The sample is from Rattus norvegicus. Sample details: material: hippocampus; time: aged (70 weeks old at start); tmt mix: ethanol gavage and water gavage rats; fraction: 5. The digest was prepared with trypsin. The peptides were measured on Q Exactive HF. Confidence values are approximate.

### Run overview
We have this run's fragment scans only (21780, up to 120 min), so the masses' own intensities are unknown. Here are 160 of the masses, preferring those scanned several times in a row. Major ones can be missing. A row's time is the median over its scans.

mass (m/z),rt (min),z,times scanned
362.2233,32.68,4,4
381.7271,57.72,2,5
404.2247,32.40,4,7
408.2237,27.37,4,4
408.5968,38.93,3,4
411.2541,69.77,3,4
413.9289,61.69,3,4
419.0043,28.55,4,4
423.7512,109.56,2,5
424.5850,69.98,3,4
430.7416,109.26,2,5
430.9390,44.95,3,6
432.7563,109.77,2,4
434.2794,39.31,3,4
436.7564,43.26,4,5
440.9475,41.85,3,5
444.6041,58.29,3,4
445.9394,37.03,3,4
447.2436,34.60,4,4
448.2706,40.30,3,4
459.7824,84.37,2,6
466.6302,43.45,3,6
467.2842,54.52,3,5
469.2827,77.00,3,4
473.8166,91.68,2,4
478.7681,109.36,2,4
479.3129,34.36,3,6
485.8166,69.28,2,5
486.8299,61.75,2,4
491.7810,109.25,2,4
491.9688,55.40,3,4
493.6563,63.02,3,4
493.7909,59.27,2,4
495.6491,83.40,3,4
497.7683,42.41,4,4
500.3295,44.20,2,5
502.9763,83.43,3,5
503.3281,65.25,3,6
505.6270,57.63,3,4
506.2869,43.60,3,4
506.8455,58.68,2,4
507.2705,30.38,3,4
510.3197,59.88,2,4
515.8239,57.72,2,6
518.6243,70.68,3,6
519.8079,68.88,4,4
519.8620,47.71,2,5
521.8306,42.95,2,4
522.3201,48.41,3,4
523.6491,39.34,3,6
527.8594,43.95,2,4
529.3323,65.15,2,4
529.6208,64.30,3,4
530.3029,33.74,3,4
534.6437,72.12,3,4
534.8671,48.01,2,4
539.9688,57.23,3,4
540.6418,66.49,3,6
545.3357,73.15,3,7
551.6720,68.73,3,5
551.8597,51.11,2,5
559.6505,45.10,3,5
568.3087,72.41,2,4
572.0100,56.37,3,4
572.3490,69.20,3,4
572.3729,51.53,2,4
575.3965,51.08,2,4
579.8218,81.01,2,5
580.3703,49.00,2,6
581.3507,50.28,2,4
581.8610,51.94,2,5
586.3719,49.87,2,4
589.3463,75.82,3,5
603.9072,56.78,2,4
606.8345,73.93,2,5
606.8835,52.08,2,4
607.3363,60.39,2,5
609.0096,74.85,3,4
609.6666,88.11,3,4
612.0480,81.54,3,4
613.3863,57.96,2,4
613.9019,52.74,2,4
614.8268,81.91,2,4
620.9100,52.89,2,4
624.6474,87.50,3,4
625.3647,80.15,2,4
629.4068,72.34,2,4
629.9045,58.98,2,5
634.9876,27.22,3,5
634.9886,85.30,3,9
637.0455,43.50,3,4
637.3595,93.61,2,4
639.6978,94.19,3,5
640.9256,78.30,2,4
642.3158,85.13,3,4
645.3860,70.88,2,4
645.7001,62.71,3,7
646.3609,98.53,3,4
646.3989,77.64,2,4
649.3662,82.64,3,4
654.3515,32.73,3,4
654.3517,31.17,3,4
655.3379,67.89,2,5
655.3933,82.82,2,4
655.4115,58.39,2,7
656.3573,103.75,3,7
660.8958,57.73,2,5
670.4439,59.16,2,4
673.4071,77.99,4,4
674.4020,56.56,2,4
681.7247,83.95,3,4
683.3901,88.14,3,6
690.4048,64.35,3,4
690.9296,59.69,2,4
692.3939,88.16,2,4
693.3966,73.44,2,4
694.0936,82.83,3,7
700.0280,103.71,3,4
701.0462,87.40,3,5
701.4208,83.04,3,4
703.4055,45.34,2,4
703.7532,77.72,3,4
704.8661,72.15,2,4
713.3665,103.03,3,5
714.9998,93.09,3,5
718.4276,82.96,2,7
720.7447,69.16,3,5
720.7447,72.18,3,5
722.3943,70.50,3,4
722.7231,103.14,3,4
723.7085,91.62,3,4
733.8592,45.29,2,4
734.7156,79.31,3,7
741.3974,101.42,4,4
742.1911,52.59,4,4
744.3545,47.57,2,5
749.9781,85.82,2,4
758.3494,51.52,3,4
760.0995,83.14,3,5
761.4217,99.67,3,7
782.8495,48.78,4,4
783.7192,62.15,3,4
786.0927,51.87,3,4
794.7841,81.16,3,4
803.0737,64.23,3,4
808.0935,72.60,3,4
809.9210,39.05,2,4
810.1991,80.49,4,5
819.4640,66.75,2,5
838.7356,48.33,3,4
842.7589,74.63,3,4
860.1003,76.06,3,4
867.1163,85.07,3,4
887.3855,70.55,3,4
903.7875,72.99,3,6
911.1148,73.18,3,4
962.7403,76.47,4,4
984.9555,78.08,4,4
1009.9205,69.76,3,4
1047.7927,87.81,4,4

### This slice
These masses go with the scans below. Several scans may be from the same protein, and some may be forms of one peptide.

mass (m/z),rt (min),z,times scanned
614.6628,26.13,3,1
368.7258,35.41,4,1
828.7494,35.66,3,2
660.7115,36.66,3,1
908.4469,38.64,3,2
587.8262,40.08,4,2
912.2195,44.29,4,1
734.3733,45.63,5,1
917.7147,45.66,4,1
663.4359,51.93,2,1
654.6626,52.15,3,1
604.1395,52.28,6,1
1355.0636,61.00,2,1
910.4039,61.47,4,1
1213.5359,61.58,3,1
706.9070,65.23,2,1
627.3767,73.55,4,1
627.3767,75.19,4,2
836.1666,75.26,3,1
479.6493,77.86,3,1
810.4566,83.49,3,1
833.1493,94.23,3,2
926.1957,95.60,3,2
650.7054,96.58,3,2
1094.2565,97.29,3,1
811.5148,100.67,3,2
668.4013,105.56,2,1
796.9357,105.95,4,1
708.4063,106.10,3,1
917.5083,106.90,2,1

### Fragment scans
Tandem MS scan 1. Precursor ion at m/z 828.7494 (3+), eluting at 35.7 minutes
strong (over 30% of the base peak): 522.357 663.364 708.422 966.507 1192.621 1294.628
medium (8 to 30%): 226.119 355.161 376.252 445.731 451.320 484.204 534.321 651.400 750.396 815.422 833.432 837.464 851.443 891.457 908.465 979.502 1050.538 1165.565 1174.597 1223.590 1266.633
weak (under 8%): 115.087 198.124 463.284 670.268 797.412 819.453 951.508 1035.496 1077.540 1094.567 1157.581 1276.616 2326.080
Peak identities:
708.422,y4
522.357,y2
663.364,b4
966.507,y6
451.320,y1
837.464,y5
226.119,int. PQ
908.465,b7
355.161,int. PQE
750.396,b5
979.502,b8
1050.538,b9
1165.565,b10
833.432,b6-H2O
851.443,b6
534.321,b3
1174.597,y8-NH3
484.204,int. PQEE
651.400,y3
376.252,b1
819.453,y5-H2O
1077.540,y7-NH3
463.284,b2
670.268,int. PQEEGE
1094.567,y7
198.124,int. PQ-CO
951.508,a8
Best candidate: (tmtpro)-ASAESTGAADGAPQEEGEAK(tmtpro)
Match confidence: 99%
Other contenders: none in contention
From: Brain acid soluble protein 1 (Basp1, Q05175)

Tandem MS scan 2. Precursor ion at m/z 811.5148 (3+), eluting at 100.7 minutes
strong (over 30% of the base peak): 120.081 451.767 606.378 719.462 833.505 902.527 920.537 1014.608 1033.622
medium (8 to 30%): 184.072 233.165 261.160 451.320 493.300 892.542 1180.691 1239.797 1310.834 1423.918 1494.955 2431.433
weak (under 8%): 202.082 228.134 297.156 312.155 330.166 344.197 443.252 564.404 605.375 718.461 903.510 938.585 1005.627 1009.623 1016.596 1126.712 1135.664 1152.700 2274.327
Peak identities:
120.081,F immonium
1310.834,b6
451.320,y1
1423.918,b7
1239.797,b5
1494.955,b8
564.404,y2
1126.712,b4
938.585,y6
1009.623,y7
Best candidate: (tmtpro)-LK(tmtpro)EFLALASSSLLK(tmtpro)
Match confidence: 99%
Other contenders: none in contention
From: Nck-associated protein 1 (Nckap1, P55161)

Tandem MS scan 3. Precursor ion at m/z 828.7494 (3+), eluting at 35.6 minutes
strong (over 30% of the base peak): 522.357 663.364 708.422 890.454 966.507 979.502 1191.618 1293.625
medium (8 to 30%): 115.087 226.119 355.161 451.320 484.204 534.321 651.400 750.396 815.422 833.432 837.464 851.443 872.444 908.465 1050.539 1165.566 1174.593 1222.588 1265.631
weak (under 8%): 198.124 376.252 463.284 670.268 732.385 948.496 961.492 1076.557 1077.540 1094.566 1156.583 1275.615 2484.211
Same precursor as scan 1 and at about the same time. Recurring here: scan 1's b10, y1, y2, y3, y4, y5, y6 and y7.
Peak identities:
1191.618,y8
708.422,y4
1293.625,b12
890.454,b7-H2O
522.357,y2
663.364,b4
979.502,b8
966.507,y6
451.320,y1
226.119,int. PQ
837.464,y5
1222.588,b11
908.465,b7
355.161,int. PQE
1165.566,b10
1050.539,b9
750.396,b5
1265.631,a12
833.432,b6-H2O
851.443,b6
534.321,b3
484.204,int. PQEE
651.400,y3
1174.593,y8-NH3
1275.615,b12-H2O
376.252,b1
1094.566,y7
948.496,y6-H2O
463.284,b2
732.385,b5-H2O
670.268,int. PQEEGE
198.124,int. PQ-CO
961.492,b8-H2O
1076.557,y7-H2O
1077.540,y7-NH3
Best candidate: (tmtpro)-ASAESTGAADGAPQEEGEAK(tmtpro)
Match confidence: 99%
Other contenders: none in contention
From: Brain acid soluble protein 1 (Basp1, Q05175)

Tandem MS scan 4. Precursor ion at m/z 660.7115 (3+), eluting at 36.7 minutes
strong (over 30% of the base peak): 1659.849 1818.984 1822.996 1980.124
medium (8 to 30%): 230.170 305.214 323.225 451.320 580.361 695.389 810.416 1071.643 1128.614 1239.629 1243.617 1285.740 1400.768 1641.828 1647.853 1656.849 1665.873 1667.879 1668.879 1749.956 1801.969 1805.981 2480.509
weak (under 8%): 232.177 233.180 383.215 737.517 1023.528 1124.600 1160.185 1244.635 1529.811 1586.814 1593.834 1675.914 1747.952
Peak identities:
1980.124,p
1400.768,b7
1071.643,b4
1285.740,b6
695.389,y3
580.361,y2
810.416,y4
451.320,y1
305.214,cleaved tag
1243.617,y8
1529.811,b8
1023.528,y6
737.517,b1
Best candidate: (tmtpro)-K(tmtpro)GYNVN(deam)DEK(tmtpro)
Match confidence: 99%
Other contenders: none in contention
From: Brain acid soluble protein 1 (Basp1, Q05175)

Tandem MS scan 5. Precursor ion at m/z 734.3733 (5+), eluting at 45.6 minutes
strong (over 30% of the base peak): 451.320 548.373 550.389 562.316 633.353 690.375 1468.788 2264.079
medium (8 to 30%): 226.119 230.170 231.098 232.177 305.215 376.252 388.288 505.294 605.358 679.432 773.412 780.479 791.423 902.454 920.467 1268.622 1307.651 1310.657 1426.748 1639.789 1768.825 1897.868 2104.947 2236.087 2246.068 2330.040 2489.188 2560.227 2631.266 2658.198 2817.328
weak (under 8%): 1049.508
Peak identities:
451.320,y1
550.389,y2
562.316,b3
633.353,b4
690.375,b5
2264.079,b16
2817.328,b22
2489.188,b18
773.412,b6-H2O
679.432,y3
791.423,b6
505.294,b2
305.215,cleaved tag
376.252,b1
2236.087,a16
2560.227,b19
920.467,b7
780.479,y4
902.454,b7-H2O
2246.068,b16-H2O
231.098,int. TE
2631.266,b20
226.119,int. PQ
605.358,a4
1049.508,b8
Best candidate: (tmtpro)-AEGAGTEEEGTQK(tmtpro)ESEPQAAADATEVK(tmtpro) with a sodium ion in place of a proton (+21.982 Da) (unlocalised)
Match confidence: 90%
Other contenders: none in contention
From: Brain acid soluble protein 1 (Basp1, Q05175)

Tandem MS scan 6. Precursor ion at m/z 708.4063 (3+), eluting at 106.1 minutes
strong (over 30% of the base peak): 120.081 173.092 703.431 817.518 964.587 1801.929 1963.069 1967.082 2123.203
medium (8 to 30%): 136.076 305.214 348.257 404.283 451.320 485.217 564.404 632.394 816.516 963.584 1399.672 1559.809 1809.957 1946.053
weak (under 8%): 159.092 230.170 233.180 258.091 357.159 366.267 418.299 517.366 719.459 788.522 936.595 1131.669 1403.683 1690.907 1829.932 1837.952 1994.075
Peak identities: none
Best candidate: no reliable match

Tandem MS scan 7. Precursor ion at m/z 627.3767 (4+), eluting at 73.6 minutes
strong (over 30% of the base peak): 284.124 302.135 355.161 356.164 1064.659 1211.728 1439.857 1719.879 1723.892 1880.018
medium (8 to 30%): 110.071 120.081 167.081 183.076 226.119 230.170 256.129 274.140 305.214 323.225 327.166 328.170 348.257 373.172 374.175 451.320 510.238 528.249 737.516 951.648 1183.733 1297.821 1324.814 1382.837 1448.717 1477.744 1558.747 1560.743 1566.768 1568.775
Peak identities:
1211.728,b5-NH3
120.081,F immonium
451.320,y1
737.516,b1
951.648,b3
305.214,cleaved tag
Best candidate: (tmtpro)-K(tmtpro)TLYNNQPIDFLK(tmtpro)
Match confidence: 90%
Other contenders: none in contention
From: Bleomycin hydrolase (Blmh, P70645)

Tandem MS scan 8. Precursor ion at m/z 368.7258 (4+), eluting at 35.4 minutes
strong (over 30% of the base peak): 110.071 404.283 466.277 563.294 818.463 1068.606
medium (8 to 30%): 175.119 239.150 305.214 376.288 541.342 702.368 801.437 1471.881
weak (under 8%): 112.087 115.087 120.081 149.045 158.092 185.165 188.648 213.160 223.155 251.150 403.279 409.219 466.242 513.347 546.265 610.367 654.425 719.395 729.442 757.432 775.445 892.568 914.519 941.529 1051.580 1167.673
Peak identities:
110.071,H immonium
466.277,y8(2+)
1068.606,y9
404.283,b1
563.294,y5
818.463,y7
376.288,a1
305.214,cleaved tag
541.342,b2
1471.881,p
702.368,y6-NH3
175.119,y1
801.437,y7-NH3
185.165,int. LV-CO
120.081,F immonium
223.155,int. HL-CO
466.242,y4
914.519,y8-NH3
513.347,a2
1051.580,y9-NH3
251.150,int. HL
719.395,y6
112.087,R-NH3 immonium
546.265,y5-NH3
892.568,b5-NH3
158.092,y1-NH3
654.425,b3
409.219,y3
213.160,int. LV
Best candidate: (tmtpro)-VHLVRPGSFR
Match confidence: 99%
Other contenders: none in contention
From: GH3 domain containing (Ghdc, D3ZX06)

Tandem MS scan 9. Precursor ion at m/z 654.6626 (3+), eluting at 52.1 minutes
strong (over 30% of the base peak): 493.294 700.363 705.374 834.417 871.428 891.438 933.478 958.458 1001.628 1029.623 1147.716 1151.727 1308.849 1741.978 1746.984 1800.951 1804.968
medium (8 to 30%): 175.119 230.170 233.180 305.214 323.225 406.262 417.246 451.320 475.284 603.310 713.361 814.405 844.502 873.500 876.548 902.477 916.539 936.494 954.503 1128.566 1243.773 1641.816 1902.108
Peak identities:
700.363,y6
958.458,y9
891.438,b6
871.428,y8
493.294,b2
834.417,b5
705.374,b4
417.246,y3
475.284,b2-H2O
175.119,y1
406.262,b1
305.214,cleaved tag
1128.566,y11
814.405,y7
603.310,y5
Best candidate: (tmtpro)-TSPN(deam)EGLSGNPADLER
Match confidence: 95%
Other contenders: none in contention
From: Plasma membrane calcium-transporting ATPase 1 (Atp2b1, P11505)

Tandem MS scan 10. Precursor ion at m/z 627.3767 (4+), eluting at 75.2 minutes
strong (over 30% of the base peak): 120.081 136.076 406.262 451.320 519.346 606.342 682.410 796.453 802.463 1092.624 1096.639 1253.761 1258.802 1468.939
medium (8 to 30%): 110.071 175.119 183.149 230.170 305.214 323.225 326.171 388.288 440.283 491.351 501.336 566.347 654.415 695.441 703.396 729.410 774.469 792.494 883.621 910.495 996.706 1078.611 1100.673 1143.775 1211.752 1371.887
Peak identities:
136.076,Y immonium
519.346,b2
682.410,b3
451.320,y1
406.262,b1
120.081,F immonium
796.453,b4
1468.939,y7
1258.802,y5
305.214,cleaved tag
910.495,b5
1143.775,y4
883.621,y2
501.336,b2-H2O
1371.887,y6
654.415,a3
326.171,int. PID
491.351,a2
996.706,y3
Best candidate: (tmtpro)-TLYNNQPIDFLK(tmtpro)K(tmtpro)
Match confidence: 99%
Other contenders: none in contention
From: Bleomycin hydrolase (Blmh, P70645)

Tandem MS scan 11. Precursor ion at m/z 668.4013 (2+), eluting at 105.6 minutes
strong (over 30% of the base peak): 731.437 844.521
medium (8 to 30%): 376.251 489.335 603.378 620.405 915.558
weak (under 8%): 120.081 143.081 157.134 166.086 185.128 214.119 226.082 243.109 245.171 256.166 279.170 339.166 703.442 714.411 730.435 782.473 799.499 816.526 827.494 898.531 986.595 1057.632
Peak identities:
731.437,b4
844.521,b5
603.378,b3
915.558,b6
489.335,b2
376.251,b1
816.526,a5
986.595,b7
243.109,int. NQ
279.170,y2
157.134,int. IA-CO
714.411,b4-NH3
703.442,a4
185.128,int. IA
827.494,b5-NH3
1057.632,b8
898.531,b6-NH3
143.081,int. AA
166.086,y1
214.119,int. AAA
256.166,int. IAA
120.081,F immonium
Best candidate: (tmtpro)-AINQIAAALF
Match confidence: 99%
Other contenders: none in contention
From: Nck-associated protein 1 (Nckap1, P55161)

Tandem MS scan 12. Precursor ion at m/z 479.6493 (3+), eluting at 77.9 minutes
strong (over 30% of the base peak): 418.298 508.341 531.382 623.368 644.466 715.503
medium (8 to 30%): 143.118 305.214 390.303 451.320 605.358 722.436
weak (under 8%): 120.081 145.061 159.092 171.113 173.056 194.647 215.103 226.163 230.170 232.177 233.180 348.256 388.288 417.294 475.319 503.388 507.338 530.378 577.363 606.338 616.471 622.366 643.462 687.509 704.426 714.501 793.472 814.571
Peak identities:
623.368,y3
644.466,b3
531.382,b2
715.503,b4
418.298,b1
508.341,y2
451.320,y1
605.358,y3-H2O
305.214,cleaved tag
722.436,y4
390.303,a1
143.118,int. AV-CO
616.471,a3
687.509,a4
226.163,y1(2+)
606.338,y3-NH3
145.061,int. N(deam)G-CO
704.426,y4-H2O
173.056,int. N(deam)G
503.388,a2
793.472,y5
814.571,b5
171.113,int. AV
215.103,int. VN(deam)
Best candidate: (tmtpro)-ILLAVN(deam)GK(tmtpro)
Match confidence: 50%
Other contenders: (tmtpro)-IILAVN(deam)GK(tmtpro), 50%
From: Membrane-associated progesterone receptor component 2 (Pgrmc2, Q5XIU9)

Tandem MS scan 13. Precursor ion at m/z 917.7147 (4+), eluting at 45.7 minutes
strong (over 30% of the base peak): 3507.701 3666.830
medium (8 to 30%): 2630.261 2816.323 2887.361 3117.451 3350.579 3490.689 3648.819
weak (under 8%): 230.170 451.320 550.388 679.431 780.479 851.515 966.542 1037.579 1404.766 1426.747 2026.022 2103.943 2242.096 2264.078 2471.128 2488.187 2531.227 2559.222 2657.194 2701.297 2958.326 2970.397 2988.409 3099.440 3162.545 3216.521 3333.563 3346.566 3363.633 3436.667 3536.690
Peak identities:
451.320,y1
2264.078,b16
851.515,y5
550.388,y2
780.479,y4
679.431,y3
966.542,y6
1037.579,y7
1404.766,y11
2026.022,b14
Best candidate: (tmtpro)-AEGAGTEEEGTQK(tmtpro)ESEPQAAADATEVK(tmtpro) and a sodium ion in place of a proton (+21.982 Da), position not fixed by the fragments
Match confidence: 40%
Other contenders: none in contention
From: Brain acid soluble protein 1 (Basp1, Q05175), if the peptide is right

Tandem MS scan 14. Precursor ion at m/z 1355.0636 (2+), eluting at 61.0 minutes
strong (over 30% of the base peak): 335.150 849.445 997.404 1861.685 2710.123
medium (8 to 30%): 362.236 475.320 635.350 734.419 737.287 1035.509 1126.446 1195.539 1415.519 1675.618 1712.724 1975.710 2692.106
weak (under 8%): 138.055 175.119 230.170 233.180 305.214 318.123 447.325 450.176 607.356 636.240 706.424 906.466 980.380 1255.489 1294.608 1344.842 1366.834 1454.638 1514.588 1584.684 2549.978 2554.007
Peak identities:
997.404,y8
335.150,y2
849.445,b5
635.350,b3
734.419,b4
1126.446,y9
362.236,b1
475.320,b2
1712.724,b12
1415.519,y11
1035.509,b7
1975.710,y16
1195.539,b8
737.287,y6
1294.608,b9
636.240,y5
706.424,a4
607.356,a3
1255.489,y10
450.176,y3
447.325,a2
980.380,y8-NH3
305.214,cleaved tag
1514.588,y12
906.466,b6
175.119,y1
1454.638,b10
318.123,y2-NH3
Best candidate: (tmtpro)-GLC(cam)VDGEC(cam)VC(cam)EEPYTGEDC(cam)R
Match confidence: 99%
Other contenders: none in contention
From: Tenascin-R (Tnr, F1LQ63)

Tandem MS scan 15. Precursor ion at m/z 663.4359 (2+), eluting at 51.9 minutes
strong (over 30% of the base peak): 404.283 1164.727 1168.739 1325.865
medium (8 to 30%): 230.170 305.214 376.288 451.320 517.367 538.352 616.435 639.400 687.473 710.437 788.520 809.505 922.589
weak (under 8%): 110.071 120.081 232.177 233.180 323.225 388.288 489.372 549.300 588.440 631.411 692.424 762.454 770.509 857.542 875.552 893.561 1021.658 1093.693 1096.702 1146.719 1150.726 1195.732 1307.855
Peak identities:
1325.865,p
404.283,b1
710.437,y4
517.367,b2
922.589,y6
616.435,b3
809.505,y5
687.473,b4
639.400,y3
376.288,a1
538.352,y2
305.214,cleaved tag
451.320,y1
788.520,b5
875.552,b6
857.542,b6-H2O
588.440,a3
489.372,a2
770.509,b5-H2O
692.424,y4-H2O
Best candidate: (tmtpro)-VIVATSK(tmtpro)
Match confidence: 99%
Other contenders: none in contention
From: Transforming growth factor, beta receptor associated protein 1 (Tgfbrap1, A0A0G2JV19)

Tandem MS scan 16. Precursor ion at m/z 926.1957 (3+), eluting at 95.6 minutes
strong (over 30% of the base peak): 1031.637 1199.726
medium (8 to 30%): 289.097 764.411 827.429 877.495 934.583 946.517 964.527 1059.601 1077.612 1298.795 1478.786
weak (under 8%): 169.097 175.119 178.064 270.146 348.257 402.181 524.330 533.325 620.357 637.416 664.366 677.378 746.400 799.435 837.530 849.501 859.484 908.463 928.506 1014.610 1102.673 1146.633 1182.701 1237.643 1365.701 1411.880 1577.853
Peak identities:
1199.726,y11
1031.637,y9
946.517,b7-H2O
964.527,b7
877.495,b6
764.411,b5
1059.601,b8-H2O
1077.612,b8
934.583,y8
1298.795,y12
289.097,int. C(cam)Q
1478.786,b11
859.484,b6-H2O
1237.643,b9
746.400,b5-H2O
1365.701,b10
620.357,b3
402.181,int. LC(cam)Q
1102.673,y10
1182.701,y11-NH3
1411.880,y13
677.378,b4
849.501,a6
1014.610,y9-NH3
837.530,y7
169.097,int. PA
1577.853,b12
524.330,y4
175.119,y1
637.416,y5
Best candidate: (tmtpro)-SLDGSISLC(cam)QLVPAPPTVLHVLR
Match confidence: 99%
Other contenders: none in contention
From: WD repeat domain 13 (Wdr13, G3V6Q3)

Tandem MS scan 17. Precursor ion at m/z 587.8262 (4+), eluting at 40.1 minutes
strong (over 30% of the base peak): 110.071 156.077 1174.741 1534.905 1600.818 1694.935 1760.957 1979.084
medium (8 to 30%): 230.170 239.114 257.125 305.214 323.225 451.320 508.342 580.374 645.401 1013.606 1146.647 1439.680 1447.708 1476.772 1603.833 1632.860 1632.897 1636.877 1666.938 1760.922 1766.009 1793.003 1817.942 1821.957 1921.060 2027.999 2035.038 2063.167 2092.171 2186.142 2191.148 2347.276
Peak identities: none
Best candidate: no confident match

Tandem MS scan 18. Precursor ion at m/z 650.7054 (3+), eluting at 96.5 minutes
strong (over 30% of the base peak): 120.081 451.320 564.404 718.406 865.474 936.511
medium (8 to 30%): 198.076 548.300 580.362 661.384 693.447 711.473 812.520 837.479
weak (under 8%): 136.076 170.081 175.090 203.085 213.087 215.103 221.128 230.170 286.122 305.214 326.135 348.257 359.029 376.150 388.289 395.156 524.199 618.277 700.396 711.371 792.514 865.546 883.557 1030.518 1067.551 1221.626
Peak identities:
718.406,b5
120.081,F immonium
936.511,b7
451.320,y1
865.474,b6
564.404,y2
711.473,y3
661.384,b4
548.300,b3
812.520,y4
837.479,a6
1067.551,b8
883.557,y5
305.214,cleaved tag
1221.626,b10-H2O
865.546,y5-H2O
700.396,b5-H2O
203.085,int. AM
175.090,int. AM-CO
Best candidate: (tmtpro)-GGELGFAMATFLK(tmtpro)
Match confidence: 99%
Other contenders: none in contention
From: RCG20886 (Acot3, A6JDS8)

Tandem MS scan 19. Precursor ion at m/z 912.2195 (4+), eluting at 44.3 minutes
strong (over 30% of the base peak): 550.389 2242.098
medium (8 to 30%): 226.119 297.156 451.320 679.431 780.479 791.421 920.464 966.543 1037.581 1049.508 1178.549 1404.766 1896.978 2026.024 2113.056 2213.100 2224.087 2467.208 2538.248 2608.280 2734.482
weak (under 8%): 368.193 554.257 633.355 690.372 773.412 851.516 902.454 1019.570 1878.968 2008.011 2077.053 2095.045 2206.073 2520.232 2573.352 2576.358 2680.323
Relative to scan 5, the neutral mass is about 21.98 Da lighter. Shared peaks include that scan's b5, b6, b7, b8, y1, y2, y3 and y4. Moved by the same mass: that scan's b16 to 2242.098, b18 to 2467.208, b19 to 2538.248.
Peak identities:
2242.098,b16
550.389,y2
451.320,y1
780.479,y4
2224.087,b16-H2O
2026.024,b14
1896.978,b13
2113.056,b15
966.543,y6
2538.248,b19
679.431,y3
1037.581,y7
297.156,int. PQA
226.119,int. PQ
2467.208,b18
920.464,b7
1049.508,b8
1178.549,b9
791.421,b6
1404.766,y11
368.193,int. PQAA
851.516,y5
633.355,b4
2680.323,b21
902.454,b7-H2O
773.412,b6-H2O
690.372,b5
1878.968,b13-H2O
2095.045,b15-H2O
2520.232,b19-H2O
554.257,int. PQAAAD
1019.570,y7-H2O
2008.011,b14-H2O
Best candidate: (tmtpro)-AEGAGTEEEGTQK(tmtpro)ESEPQAAADATEVK(tmtpro)
Match confidence: 99%
Other contenders: none in contention
From: Brain acid soluble protein 1 (Basp1, Q05175)

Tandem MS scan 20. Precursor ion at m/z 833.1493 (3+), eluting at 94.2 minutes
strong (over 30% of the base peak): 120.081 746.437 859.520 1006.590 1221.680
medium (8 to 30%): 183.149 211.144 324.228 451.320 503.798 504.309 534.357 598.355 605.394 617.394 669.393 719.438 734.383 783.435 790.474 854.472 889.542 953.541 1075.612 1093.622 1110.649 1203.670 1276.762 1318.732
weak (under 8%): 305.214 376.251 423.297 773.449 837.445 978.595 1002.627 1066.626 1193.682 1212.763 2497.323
Peak identities:
859.520,b5
746.437,b4
1221.680,b8
120.081,F immonium
1006.590,b6
1203.670,b8-H2O
854.472,y5
1093.622,b7
790.474,y5-CH4SO
783.435,y4
451.320,y1
1075.612,b7-H2O
617.394,b3
211.144,int. PL
719.438,y4-CH4SO
598.355,y2
183.149,int. PL-CO
504.309,b2
669.393,y3
324.228,int. PLL
953.541,y6
1318.732,b9
534.357,y2-CH4SO
889.542,y6-CH4SO
1276.762,y9
605.394,y3-CH4SO
1212.763,y9-CH4SO
1066.626,y7
837.445,y5-NH3
376.251,b1
1002.627,y7-CH4SO
305.214,cleaved tag
423.297,int. PLLV
978.595,a6
1193.682,a8
Best candidate: (tmtpro)-AQLELFSQPLLVANAM(ox)K(tmtpro)
Match confidence: 99%
Other contenders: none in contention
From: Hyccin PI4KA lipid kinase complex subunit 2 (Hycc2, A0ABK0LQQ4)

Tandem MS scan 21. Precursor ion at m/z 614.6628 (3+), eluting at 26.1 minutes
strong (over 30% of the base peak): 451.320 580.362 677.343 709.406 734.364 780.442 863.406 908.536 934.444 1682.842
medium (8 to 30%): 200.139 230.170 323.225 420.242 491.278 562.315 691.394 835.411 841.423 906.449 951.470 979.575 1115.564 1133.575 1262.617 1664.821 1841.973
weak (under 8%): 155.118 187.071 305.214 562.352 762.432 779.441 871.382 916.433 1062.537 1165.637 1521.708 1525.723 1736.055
Peak identities:
780.442,y4
709.406,y3
580.362,y2
451.320,y1
1841.973,p
1133.575,b9
1115.564,b9-H2O
1262.617,b10
691.394,y3-H2O
305.214,cleaved tag
187.071,b2
1062.537,b8
562.352,y2-H2O
762.432,y4-H2O
Best candidate: DAADGEAK(tmtpro)AEEK(tmtpro)
Match confidence: 90%
Other contenders: none in contention
From: Brain acid soluble protein 1 (Basp1, Q05175)

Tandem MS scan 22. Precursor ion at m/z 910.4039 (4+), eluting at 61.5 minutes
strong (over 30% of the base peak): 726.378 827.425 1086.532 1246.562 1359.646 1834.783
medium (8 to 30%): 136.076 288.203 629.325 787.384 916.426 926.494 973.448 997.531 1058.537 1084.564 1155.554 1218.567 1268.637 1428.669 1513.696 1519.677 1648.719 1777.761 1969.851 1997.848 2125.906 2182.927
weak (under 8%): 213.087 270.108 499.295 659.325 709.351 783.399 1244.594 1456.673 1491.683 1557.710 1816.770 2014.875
Peak identities:
726.378,y6
827.425,y7
1246.562,b8
1834.783,b13
1086.532,b7
1359.646,b9
288.203,y2
1777.761,b12
629.325,y5
926.494,y8
1648.719,b11
973.448,b6
1519.677,b10
2125.906,b15
1969.851,a14
916.426,b5
1997.848,b14
136.076,Y immonium
997.531,y9
1218.567,a8
2182.927,b16
1058.537,a7
1084.564,y10
787.384,b4
1513.696,y14
1491.683,a10
499.295,b2
1816.770,b13-H2O
1456.673,y13
659.325,b3
270.108,int. GPD
709.351,y6-NH3
1244.594,y11
213.087,int. PD
Best candidate: (tmtpro)-GHC(cam)QEGLC(cam)IC(cam)EEGYQGPDC(cam)SAVTPPEDLR
Match confidence: 99%
Other contenders: none in contention
From: Tenascin-R (Tnr, F1LQ63)

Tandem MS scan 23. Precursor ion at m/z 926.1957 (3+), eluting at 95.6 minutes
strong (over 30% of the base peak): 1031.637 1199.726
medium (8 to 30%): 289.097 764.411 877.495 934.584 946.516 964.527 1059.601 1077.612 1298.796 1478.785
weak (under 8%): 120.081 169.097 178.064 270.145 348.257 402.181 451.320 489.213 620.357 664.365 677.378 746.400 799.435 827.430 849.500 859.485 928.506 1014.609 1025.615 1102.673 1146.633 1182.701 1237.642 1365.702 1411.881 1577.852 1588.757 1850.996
Same precursor as scan 16 and at about the same time. Recurring here: that scan's b11, b12, y8, y9, y10, y11, y12 and y13.
Peak identities:
1199.726,y11
1031.637,y9
946.516,b7-H2O
964.527,b7
877.495,b6
1059.601,b8-H2O
764.411,b5
1077.612,b8
1298.796,y12
1478.785,b11
934.584,y8
289.097,int. C(cam)Q
859.485,b6-H2O
746.400,b5-H2O
1237.642,b9
1365.702,b10
620.357,b3
402.181,int. LC(cam)Q
1102.673,y10
1182.701,y11-NH3
1411.881,y13
677.378,b4
1014.609,y9-NH3
1577.852,b12
849.500,a6
489.213,int. SLC(cam)Q
169.097,int. PA
Best candidate: (tmtpro)-SLDGSISLC(cam)QLVPAPPTVLHVLR
Match confidence: 99%
Other contenders: none in contention
From: WD repeat domain 13 (Wdr13, G3V6Q3)

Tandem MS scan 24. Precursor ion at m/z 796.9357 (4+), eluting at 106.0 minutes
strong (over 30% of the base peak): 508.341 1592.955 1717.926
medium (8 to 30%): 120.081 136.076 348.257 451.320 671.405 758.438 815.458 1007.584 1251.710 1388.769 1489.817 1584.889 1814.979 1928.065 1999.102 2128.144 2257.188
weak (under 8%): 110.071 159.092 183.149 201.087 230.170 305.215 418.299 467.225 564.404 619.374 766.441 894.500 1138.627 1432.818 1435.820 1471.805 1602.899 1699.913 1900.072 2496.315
Peak identities:
1717.926,b12
508.341,y2
1928.065,b14
1814.979,b13
451.320,y1
1999.102,b15
815.458,y5
2128.144,b16
2257.188,b17
136.076,Y immonium
120.081,F immonium
671.405,y3
1489.817,b10
1251.710,b8
1007.584,b6
1388.769,b9
1584.889,b11-H2O
758.438,y4
1138.627,b7
1602.899,b11
1900.072,a14
1699.913,b12-H2O
619.374,b3
894.500,b5
201.087,int. AE
305.215,cleaved tag
1471.805,b10-H2O
766.441,b4
110.071,H immonium
467.225,int. HTLD
2496.315,b20-H2O
Best candidate: (tmtpro)-NSIFQLMIHTLDPLAEELGSYGK(tmtpro)
Match confidence: 99%
Other contenders: none in contention
From: Sodium/potassium/calcium exchanger 2 (Slc24a2, O54701)

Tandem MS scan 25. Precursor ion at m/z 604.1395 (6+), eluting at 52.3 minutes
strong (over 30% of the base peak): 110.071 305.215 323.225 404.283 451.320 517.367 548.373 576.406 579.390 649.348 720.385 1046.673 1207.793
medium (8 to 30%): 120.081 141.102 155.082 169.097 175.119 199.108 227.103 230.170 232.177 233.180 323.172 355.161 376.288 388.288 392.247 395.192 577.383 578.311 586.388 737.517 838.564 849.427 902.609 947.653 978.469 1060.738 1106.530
Peak identities:
548.373,y2
451.320,y1
649.348,b4
305.215,cleaved tag
720.385,b5
849.427,b6
578.311,b3
355.161,int. EQP
323.172,int. APGP
978.469,b7
1106.530,b8
395.192,int. PEPA
392.247,b1
Best candidate: (tmtpro)-SEGAAEEQPEPAPAPEQEAAAPGPAAGGEAPK(tmtpro)
Match confidence: 90%
Other contenders: none in contention
From: Brain acid soluble protein 1 (Basp1, Q05175)

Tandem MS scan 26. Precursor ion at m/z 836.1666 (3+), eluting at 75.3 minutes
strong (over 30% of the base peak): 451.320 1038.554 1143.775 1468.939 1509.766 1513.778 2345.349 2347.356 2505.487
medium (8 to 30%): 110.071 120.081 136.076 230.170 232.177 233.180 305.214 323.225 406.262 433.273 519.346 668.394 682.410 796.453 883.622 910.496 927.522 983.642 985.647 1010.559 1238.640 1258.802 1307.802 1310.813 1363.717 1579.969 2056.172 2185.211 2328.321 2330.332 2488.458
Same neutral mass as scan 10, at another charge and at about the same time. Shared peaks include scan 10's b3, b4, b5, y1, y2, y4, y5 and y7.
Peak identities:
1468.939,y7
1038.554,b6
1143.775,y4
451.320,y1
910.496,b5
519.346,b2
796.453,b4
1258.802,y5
682.410,b3
406.262,b1
305.214,cleaved tag
136.076,Y immonium
1363.717,b9
883.622,y2
120.081,F immonium
1579.969,y8-NH3
1010.559,a6
2056.172,b12
Best candidate: (tmtpro)-TLYNNQPIDFLK(tmtpro)K(tmtpro)
Match confidence: 99%
Other contenders: none in contention
From: Bleomycin hydrolase (Blmh, P70645)

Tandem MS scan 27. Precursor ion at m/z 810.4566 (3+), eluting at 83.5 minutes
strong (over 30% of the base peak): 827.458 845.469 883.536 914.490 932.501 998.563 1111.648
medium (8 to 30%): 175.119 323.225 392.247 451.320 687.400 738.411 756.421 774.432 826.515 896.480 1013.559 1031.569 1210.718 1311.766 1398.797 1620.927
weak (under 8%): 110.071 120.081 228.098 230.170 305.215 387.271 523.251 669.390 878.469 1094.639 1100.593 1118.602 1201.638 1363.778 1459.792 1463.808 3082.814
Peak identities:
883.536,y8
914.490,b7-H2O
1111.648,y10
998.563,y9
932.501,b7
827.458,b6-H2O
845.469,b6
756.421,b5-H2O
1013.559,b8-H2O
826.515,y7
687.400,b4
392.247,b1
1398.797,y13
1210.718,y11
774.432,b5
175.119,y1
1311.766,y12
1031.569,b8
1201.638,b10-H2O
669.390,b4-H2O
305.215,cleaved tag
1100.593,b9-H2O
1118.602,b9
387.271,y3
Best candidate: (tmtpro)-SPPTSASVSTVIDGPTQILVR
Match confidence: 99%
Other contenders: none in contention
From: Tenascin-R (Tnr, F1LQ63)

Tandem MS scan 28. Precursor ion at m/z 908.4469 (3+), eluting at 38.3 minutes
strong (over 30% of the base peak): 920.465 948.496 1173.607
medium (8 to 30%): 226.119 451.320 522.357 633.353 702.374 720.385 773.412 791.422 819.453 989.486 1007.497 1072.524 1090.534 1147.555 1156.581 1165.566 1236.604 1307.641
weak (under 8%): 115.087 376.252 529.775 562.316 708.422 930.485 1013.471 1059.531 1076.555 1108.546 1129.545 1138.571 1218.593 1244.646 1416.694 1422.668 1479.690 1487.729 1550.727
Compared with scan 1, the neutral mass is about 239.09 Da heavier. Shared peaks include scan 1's b1, y1, y2 and y4. Shifted by that mass: scan 1's y5 to 1076.555 (y7 here).
Peak identities:
1173.607,y8
948.496,y6
920.465,b7
1147.555,b10-H2O
791.422,b6
720.385,b5
773.412,b6-H2O
522.357,y2
1007.497,b8
1236.604,b11
451.320,y1
633.353,b4
226.119,int. PQ
1156.581,y8-NH3
819.453,y5
702.374,b5-H2O
1307.641,b12
1090.534,b9-H2O
1165.566,b10
989.486,b8-H2O
1550.727,b15
562.316,b3
1076.555,y7
1479.690,b14
1059.531,y7-NH3
1244.646,y9
1108.546,b9
1416.694,y11
529.775,y7-H2O(2+)
708.422,y4
376.252,b1
1487.729,y12
930.485,y6-H2O
1218.593,b11-H2O
1422.668,b13
Best candidate: (tmtpro)-AGEASAESTGAADGAPQEE(-h2o)GEAK(tmtpro)
Match confidence: 70%
Other contenders: (tmtpro)-AGEASAESTGAADGAPQE(-h2o)EGEAK(tmtpro), 15%
From: Brain acid soluble protein 1 (Basp1, Q05175)

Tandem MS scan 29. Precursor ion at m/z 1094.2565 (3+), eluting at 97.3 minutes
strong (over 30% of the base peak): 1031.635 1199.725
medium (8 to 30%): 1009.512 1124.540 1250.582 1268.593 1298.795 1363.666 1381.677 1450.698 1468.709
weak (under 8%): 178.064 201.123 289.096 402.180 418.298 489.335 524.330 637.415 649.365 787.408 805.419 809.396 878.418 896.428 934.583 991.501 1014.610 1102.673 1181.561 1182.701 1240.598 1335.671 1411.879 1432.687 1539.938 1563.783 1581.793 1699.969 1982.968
Against scan 16, the neutral mass is about 504.18 Da heavier. Shared peaks include that scan's y4, y5, y8, y9, y10, y11, y12 and y13. Shifted by that mass: that scan's b3 to 1124.540 (b7 here), b4 to 1181.561 (b8 here), b5 to 1268.593 (b9 here), b6 to 1381.677 (b10 here), b7 to 1468.709 (b11 here).
Peak identities:
1199.725,y11
1031.635,y9
1268.593,b9
1124.540,b7
1298.795,y12
1250.582,b9-H2O
1009.512,b6
1363.666,b10-H2O
1450.698,b11-H2O
1381.677,b10
1468.709,b11
896.428,b5
1181.561,b8
934.583,y8
289.096,int. C(cam)Q
1563.783,b12-H2O
809.396,b4
991.501,b6-H2O
1411.879,y13
1982.968,b15
402.180,int. LC(cam)Q
649.365,b3
1102.673,y10
1182.701,y11-NH3
489.335,b2
418.298,b1
1240.598,a9
1581.793,b12
878.418,b5-H2O
1014.610,y9-NH3
1699.969,y15
1539.938,y14
524.330,y4
637.415,y5
201.123,int. SL
Best candidate: (tmtpro)-LAC(cam)C(cam)SLDGSISLC(cam)QLVPAPPTVLHVLR
Match confidence: 99%
Other contenders: none in contention
From: WD repeat domain 13 (Wdr13, G3V6Q3)

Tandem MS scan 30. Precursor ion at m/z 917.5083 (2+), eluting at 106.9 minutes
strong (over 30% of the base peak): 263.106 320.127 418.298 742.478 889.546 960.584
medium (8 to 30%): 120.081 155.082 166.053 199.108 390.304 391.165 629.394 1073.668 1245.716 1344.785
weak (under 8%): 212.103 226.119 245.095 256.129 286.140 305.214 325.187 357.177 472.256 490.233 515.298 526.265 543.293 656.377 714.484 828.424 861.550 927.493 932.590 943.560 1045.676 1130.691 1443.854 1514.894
Peak identities:
263.106,y2
418.298,b1
320.127,y3
960.584,b6
742.478,b4
889.546,b5
1245.716,b9
629.394,b3
391.165,y4
1073.668,b7
166.053,y1
390.304,a1
120.081,F immonium
155.082,int. GP
1344.785,b10
199.108,y2-CH4SO
543.293,int. PNIFA
714.484,a4
1443.854,b11
305.214,cleaved tag
656.377,int. PNIFAI
325.187,int. PNI
490.233,y5
256.129,y3-CH4SO
1130.691,b8
212.103,int. PN
1514.894,b12
861.550,a5
286.140,int. IGD
357.177,int. AIGD
472.256,int. PNIF
943.560,b6-NH3
226.119,int. AGP
1045.676,a7
932.590,a6
245.095,y2-H2O
Best candidate: (tmtpro)-IPNIFAIGDVVAGPM(ox)
Match confidence: 99%
Other contenders: none in contention
From: Dihydrolipoyl dehydrogenase, mitochondrial (Dld, Q6P6R2)

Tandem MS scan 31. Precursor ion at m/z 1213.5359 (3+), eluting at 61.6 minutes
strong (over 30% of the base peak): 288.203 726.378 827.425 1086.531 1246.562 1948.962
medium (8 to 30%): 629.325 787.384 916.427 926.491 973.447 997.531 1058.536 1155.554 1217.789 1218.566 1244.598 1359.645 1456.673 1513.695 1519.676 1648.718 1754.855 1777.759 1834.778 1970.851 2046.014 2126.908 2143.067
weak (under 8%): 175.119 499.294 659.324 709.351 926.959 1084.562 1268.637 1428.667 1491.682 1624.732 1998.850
The same neutral mass as scan 22, at another charge and at about the same time. The peaks in common include scan 22's y6, y7, y8, y9, y10, y11, y13 and y14.
Peak identities:
726.378,y6
827.425,y7
1246.562,b8
1086.531,b7
288.203,y2
1513.695,y14
1359.645,b9
1834.778,b13
973.447,b6
916.427,b5
1777.759,b12
1648.718,b11
1058.536,a7
1218.566,a8
1456.673,y13
1519.676,b10
787.384,b4
926.491,y8
997.531,y9
1244.598,y11
629.325,y5
1084.562,y10
499.294,b2
1624.732,y15-NH3
1491.682,a10
709.351,y6-NH3
659.324,b3
175.119,y1
Best candidate: (tmtpro)-GHC(cam)QEGLC(cam)IC(cam)EEGYQGPDC(cam)SAVTPPEDLR
Match confidence: 99%
Other contenders: none in contention
From: Tenascin-R (Tnr, F1LQ63)

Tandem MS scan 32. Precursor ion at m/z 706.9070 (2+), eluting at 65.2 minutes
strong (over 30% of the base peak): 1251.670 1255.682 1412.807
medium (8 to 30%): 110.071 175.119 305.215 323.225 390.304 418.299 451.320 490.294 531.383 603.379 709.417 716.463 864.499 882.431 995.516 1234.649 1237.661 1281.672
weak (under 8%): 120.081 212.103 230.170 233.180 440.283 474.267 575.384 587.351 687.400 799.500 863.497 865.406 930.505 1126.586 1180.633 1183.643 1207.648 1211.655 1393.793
Peak identities:
1412.807,p
882.431,y8
418.299,b1
531.383,b2
995.516,y9
175.119,y1
305.215,cleaved tag
390.304,a1
120.081,F immonium
865.406,y8-NH3
Best candidate: (tmtpro)-LLPTSSSFTR
Match confidence: 65%
Other contenders: none in contention
From: Transforming growth factor, beta receptor associated protein 1 (Tgfbrap1, A0A0G2JV19), if the peptide is right

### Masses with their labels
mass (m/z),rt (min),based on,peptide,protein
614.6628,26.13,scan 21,DAADGEAK(tmtpro)AEEK(tmtpro),Basp1
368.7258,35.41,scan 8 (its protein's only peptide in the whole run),(tmtpro)-VHLVRPGSFR,Ghdc (rests on one peptide)
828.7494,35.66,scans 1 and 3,(tmtpro)-ASAESTGAADGAPQEEGEAK(tmtpro),Basp1
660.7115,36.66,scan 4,(tmtpro)-K(tmtpro)GYNVN(deam)DEK(tmtpro),Basp1
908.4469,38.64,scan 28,(tmtpro)-AGEASAESTGAADGAPQEE(-h2o)GEAK(tmtpro) (site uncertain),Basp1
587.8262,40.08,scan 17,unassigned,-
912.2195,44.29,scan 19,(tmtpro)-AEGAGTEEEGTQK(tmtpro)ESEPQAAADATEVK(tmtpro),Basp1
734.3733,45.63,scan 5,(tmtpro)-AEGAGTEEEGTQK(tmtpro)ESEPQAAADATEVK(tmtpro) with a sodium ion in place of a proton (+21.982 Da); the site is not settled,Basp1
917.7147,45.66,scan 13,"(tmtpro)-AEGAGTEEEGTQK(tmtpro)ESEPQAAADATEVK(tmtpro), carrying a sodium ion in place of a proton (+21.982 Da) at an undetermined site (only a guess)","Basp1, if the peptide is right"
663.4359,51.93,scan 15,(tmtpro)-VIVATSK(tmtpro),Tgfbrap1
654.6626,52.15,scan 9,(tmtpro)-TSPN(deam)EGLSGNPADLER,Atp2b1
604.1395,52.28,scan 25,(tmtpro)-SEGAAEEQPEPAPAPEQEAAAPGPAAGGEAPK(tmtpro),Basp1
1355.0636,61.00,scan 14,(tmtpro)-GLC(cam)VDGEC(cam)VC(cam)EEPYTGEDC(cam)R,Tnr
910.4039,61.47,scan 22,(tmtpro)-GHC(cam)QEGLC(cam)IC(cam)EEGYQGPDC(cam)SAVTPPEDLR,Tnr
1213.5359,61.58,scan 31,(tmtpro)-GHC(cam)QEGLC(cam)IC(cam)EEGYQGPDC(cam)SAVTPPEDLR,Tnr
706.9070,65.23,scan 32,(tmtpro)-LLPTSSSFTR (uncertain),"Tgfbrap1, if the peptide is right"
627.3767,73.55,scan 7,(tmtpro)-K(tmtpro)TLYNNQPIDFLK(tmtpro),Blmh
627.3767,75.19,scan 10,(tmtpro)-TLYNNQPIDFLK(tmtpro)K(tmtpro),Blmh
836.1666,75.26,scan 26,(tmtpro)-TLYNNQPIDFLK(tmtpro)K(tmtpro),Blmh
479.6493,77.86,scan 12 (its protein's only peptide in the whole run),(tmtpro)-ILLAVN(deam)GK(tmtpro) (I or L uncertain),Pgrmc2 (rests on one peptide)
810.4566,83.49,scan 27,(tmtpro)-SPPTSASVSTVIDGPTQILVR,Tnr
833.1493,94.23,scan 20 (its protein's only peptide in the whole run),(tmtpro)-AQLELFSQPLLVANAM(ox)K(tmtpro),Hycc2 (rests on one peptide)
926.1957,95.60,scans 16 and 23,(tmtpro)-SLDGSISLC(cam)QLVPAPPTVLHVLR,Wdr13
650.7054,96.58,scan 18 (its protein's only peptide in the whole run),(tmtpro)-GGELGFAMATFLK(tmtpro),Acot3 (rests on one peptide)
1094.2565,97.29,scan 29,(tmtpro)-LAC(cam)C(cam)SLDGSISLC(cam)QLVPAPPTVLHVLR,Wdr13
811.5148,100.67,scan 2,(tmtpro)-LK(tmtpro)EFLALASSSLLK(tmtpro),Nckap1
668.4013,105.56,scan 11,(tmtpro)-AINQIAAALF,Nckap1
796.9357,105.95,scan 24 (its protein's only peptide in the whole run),(tmtpro)-NSIFQLMIHTLDPLAEELGSYGK(tmtpro),Slc24a2 (rests on one peptide)
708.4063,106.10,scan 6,unassigned,-
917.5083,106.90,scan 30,(tmtpro)-IPNIFAIGDVVAGPM(ox),Dld

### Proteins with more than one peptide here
- Scans 1, 3, 4, 5, 19, 21, 25 and 28: 6 peptides of Brain acid soluble protein 1 (Basp1, Q05175). These scans cover residues 10-18, 26-52, 61-72 and 91-145 of its 220 residues. Scan 13 may belong here too.
- Scans 2 and 11: 2 peptides of Nck-associated protein 1 (Nckap1, P55161). These scans cover residues 1035-1044 and 1055-1068 of its 1128 residues.
- Scans 7, 10 and 26: 2 peptides of Bleomycin hydrolase (Blmh, P70645). These scans cover residues 297-310 of its 454 residues.
- Scans 14, 22, 27 and 31: 3 peptides of Tenascin-R (Tnr, F1LQ63). These scans cover residues 243-262, 305-333 and 493-513 of its 1358 residues.
- Scans 16, 23 and 29: 2 peptides of WD repeat domain 13 (Wdr13, G3V6Q3). These scans cover residues 188-214 of its 485 residues.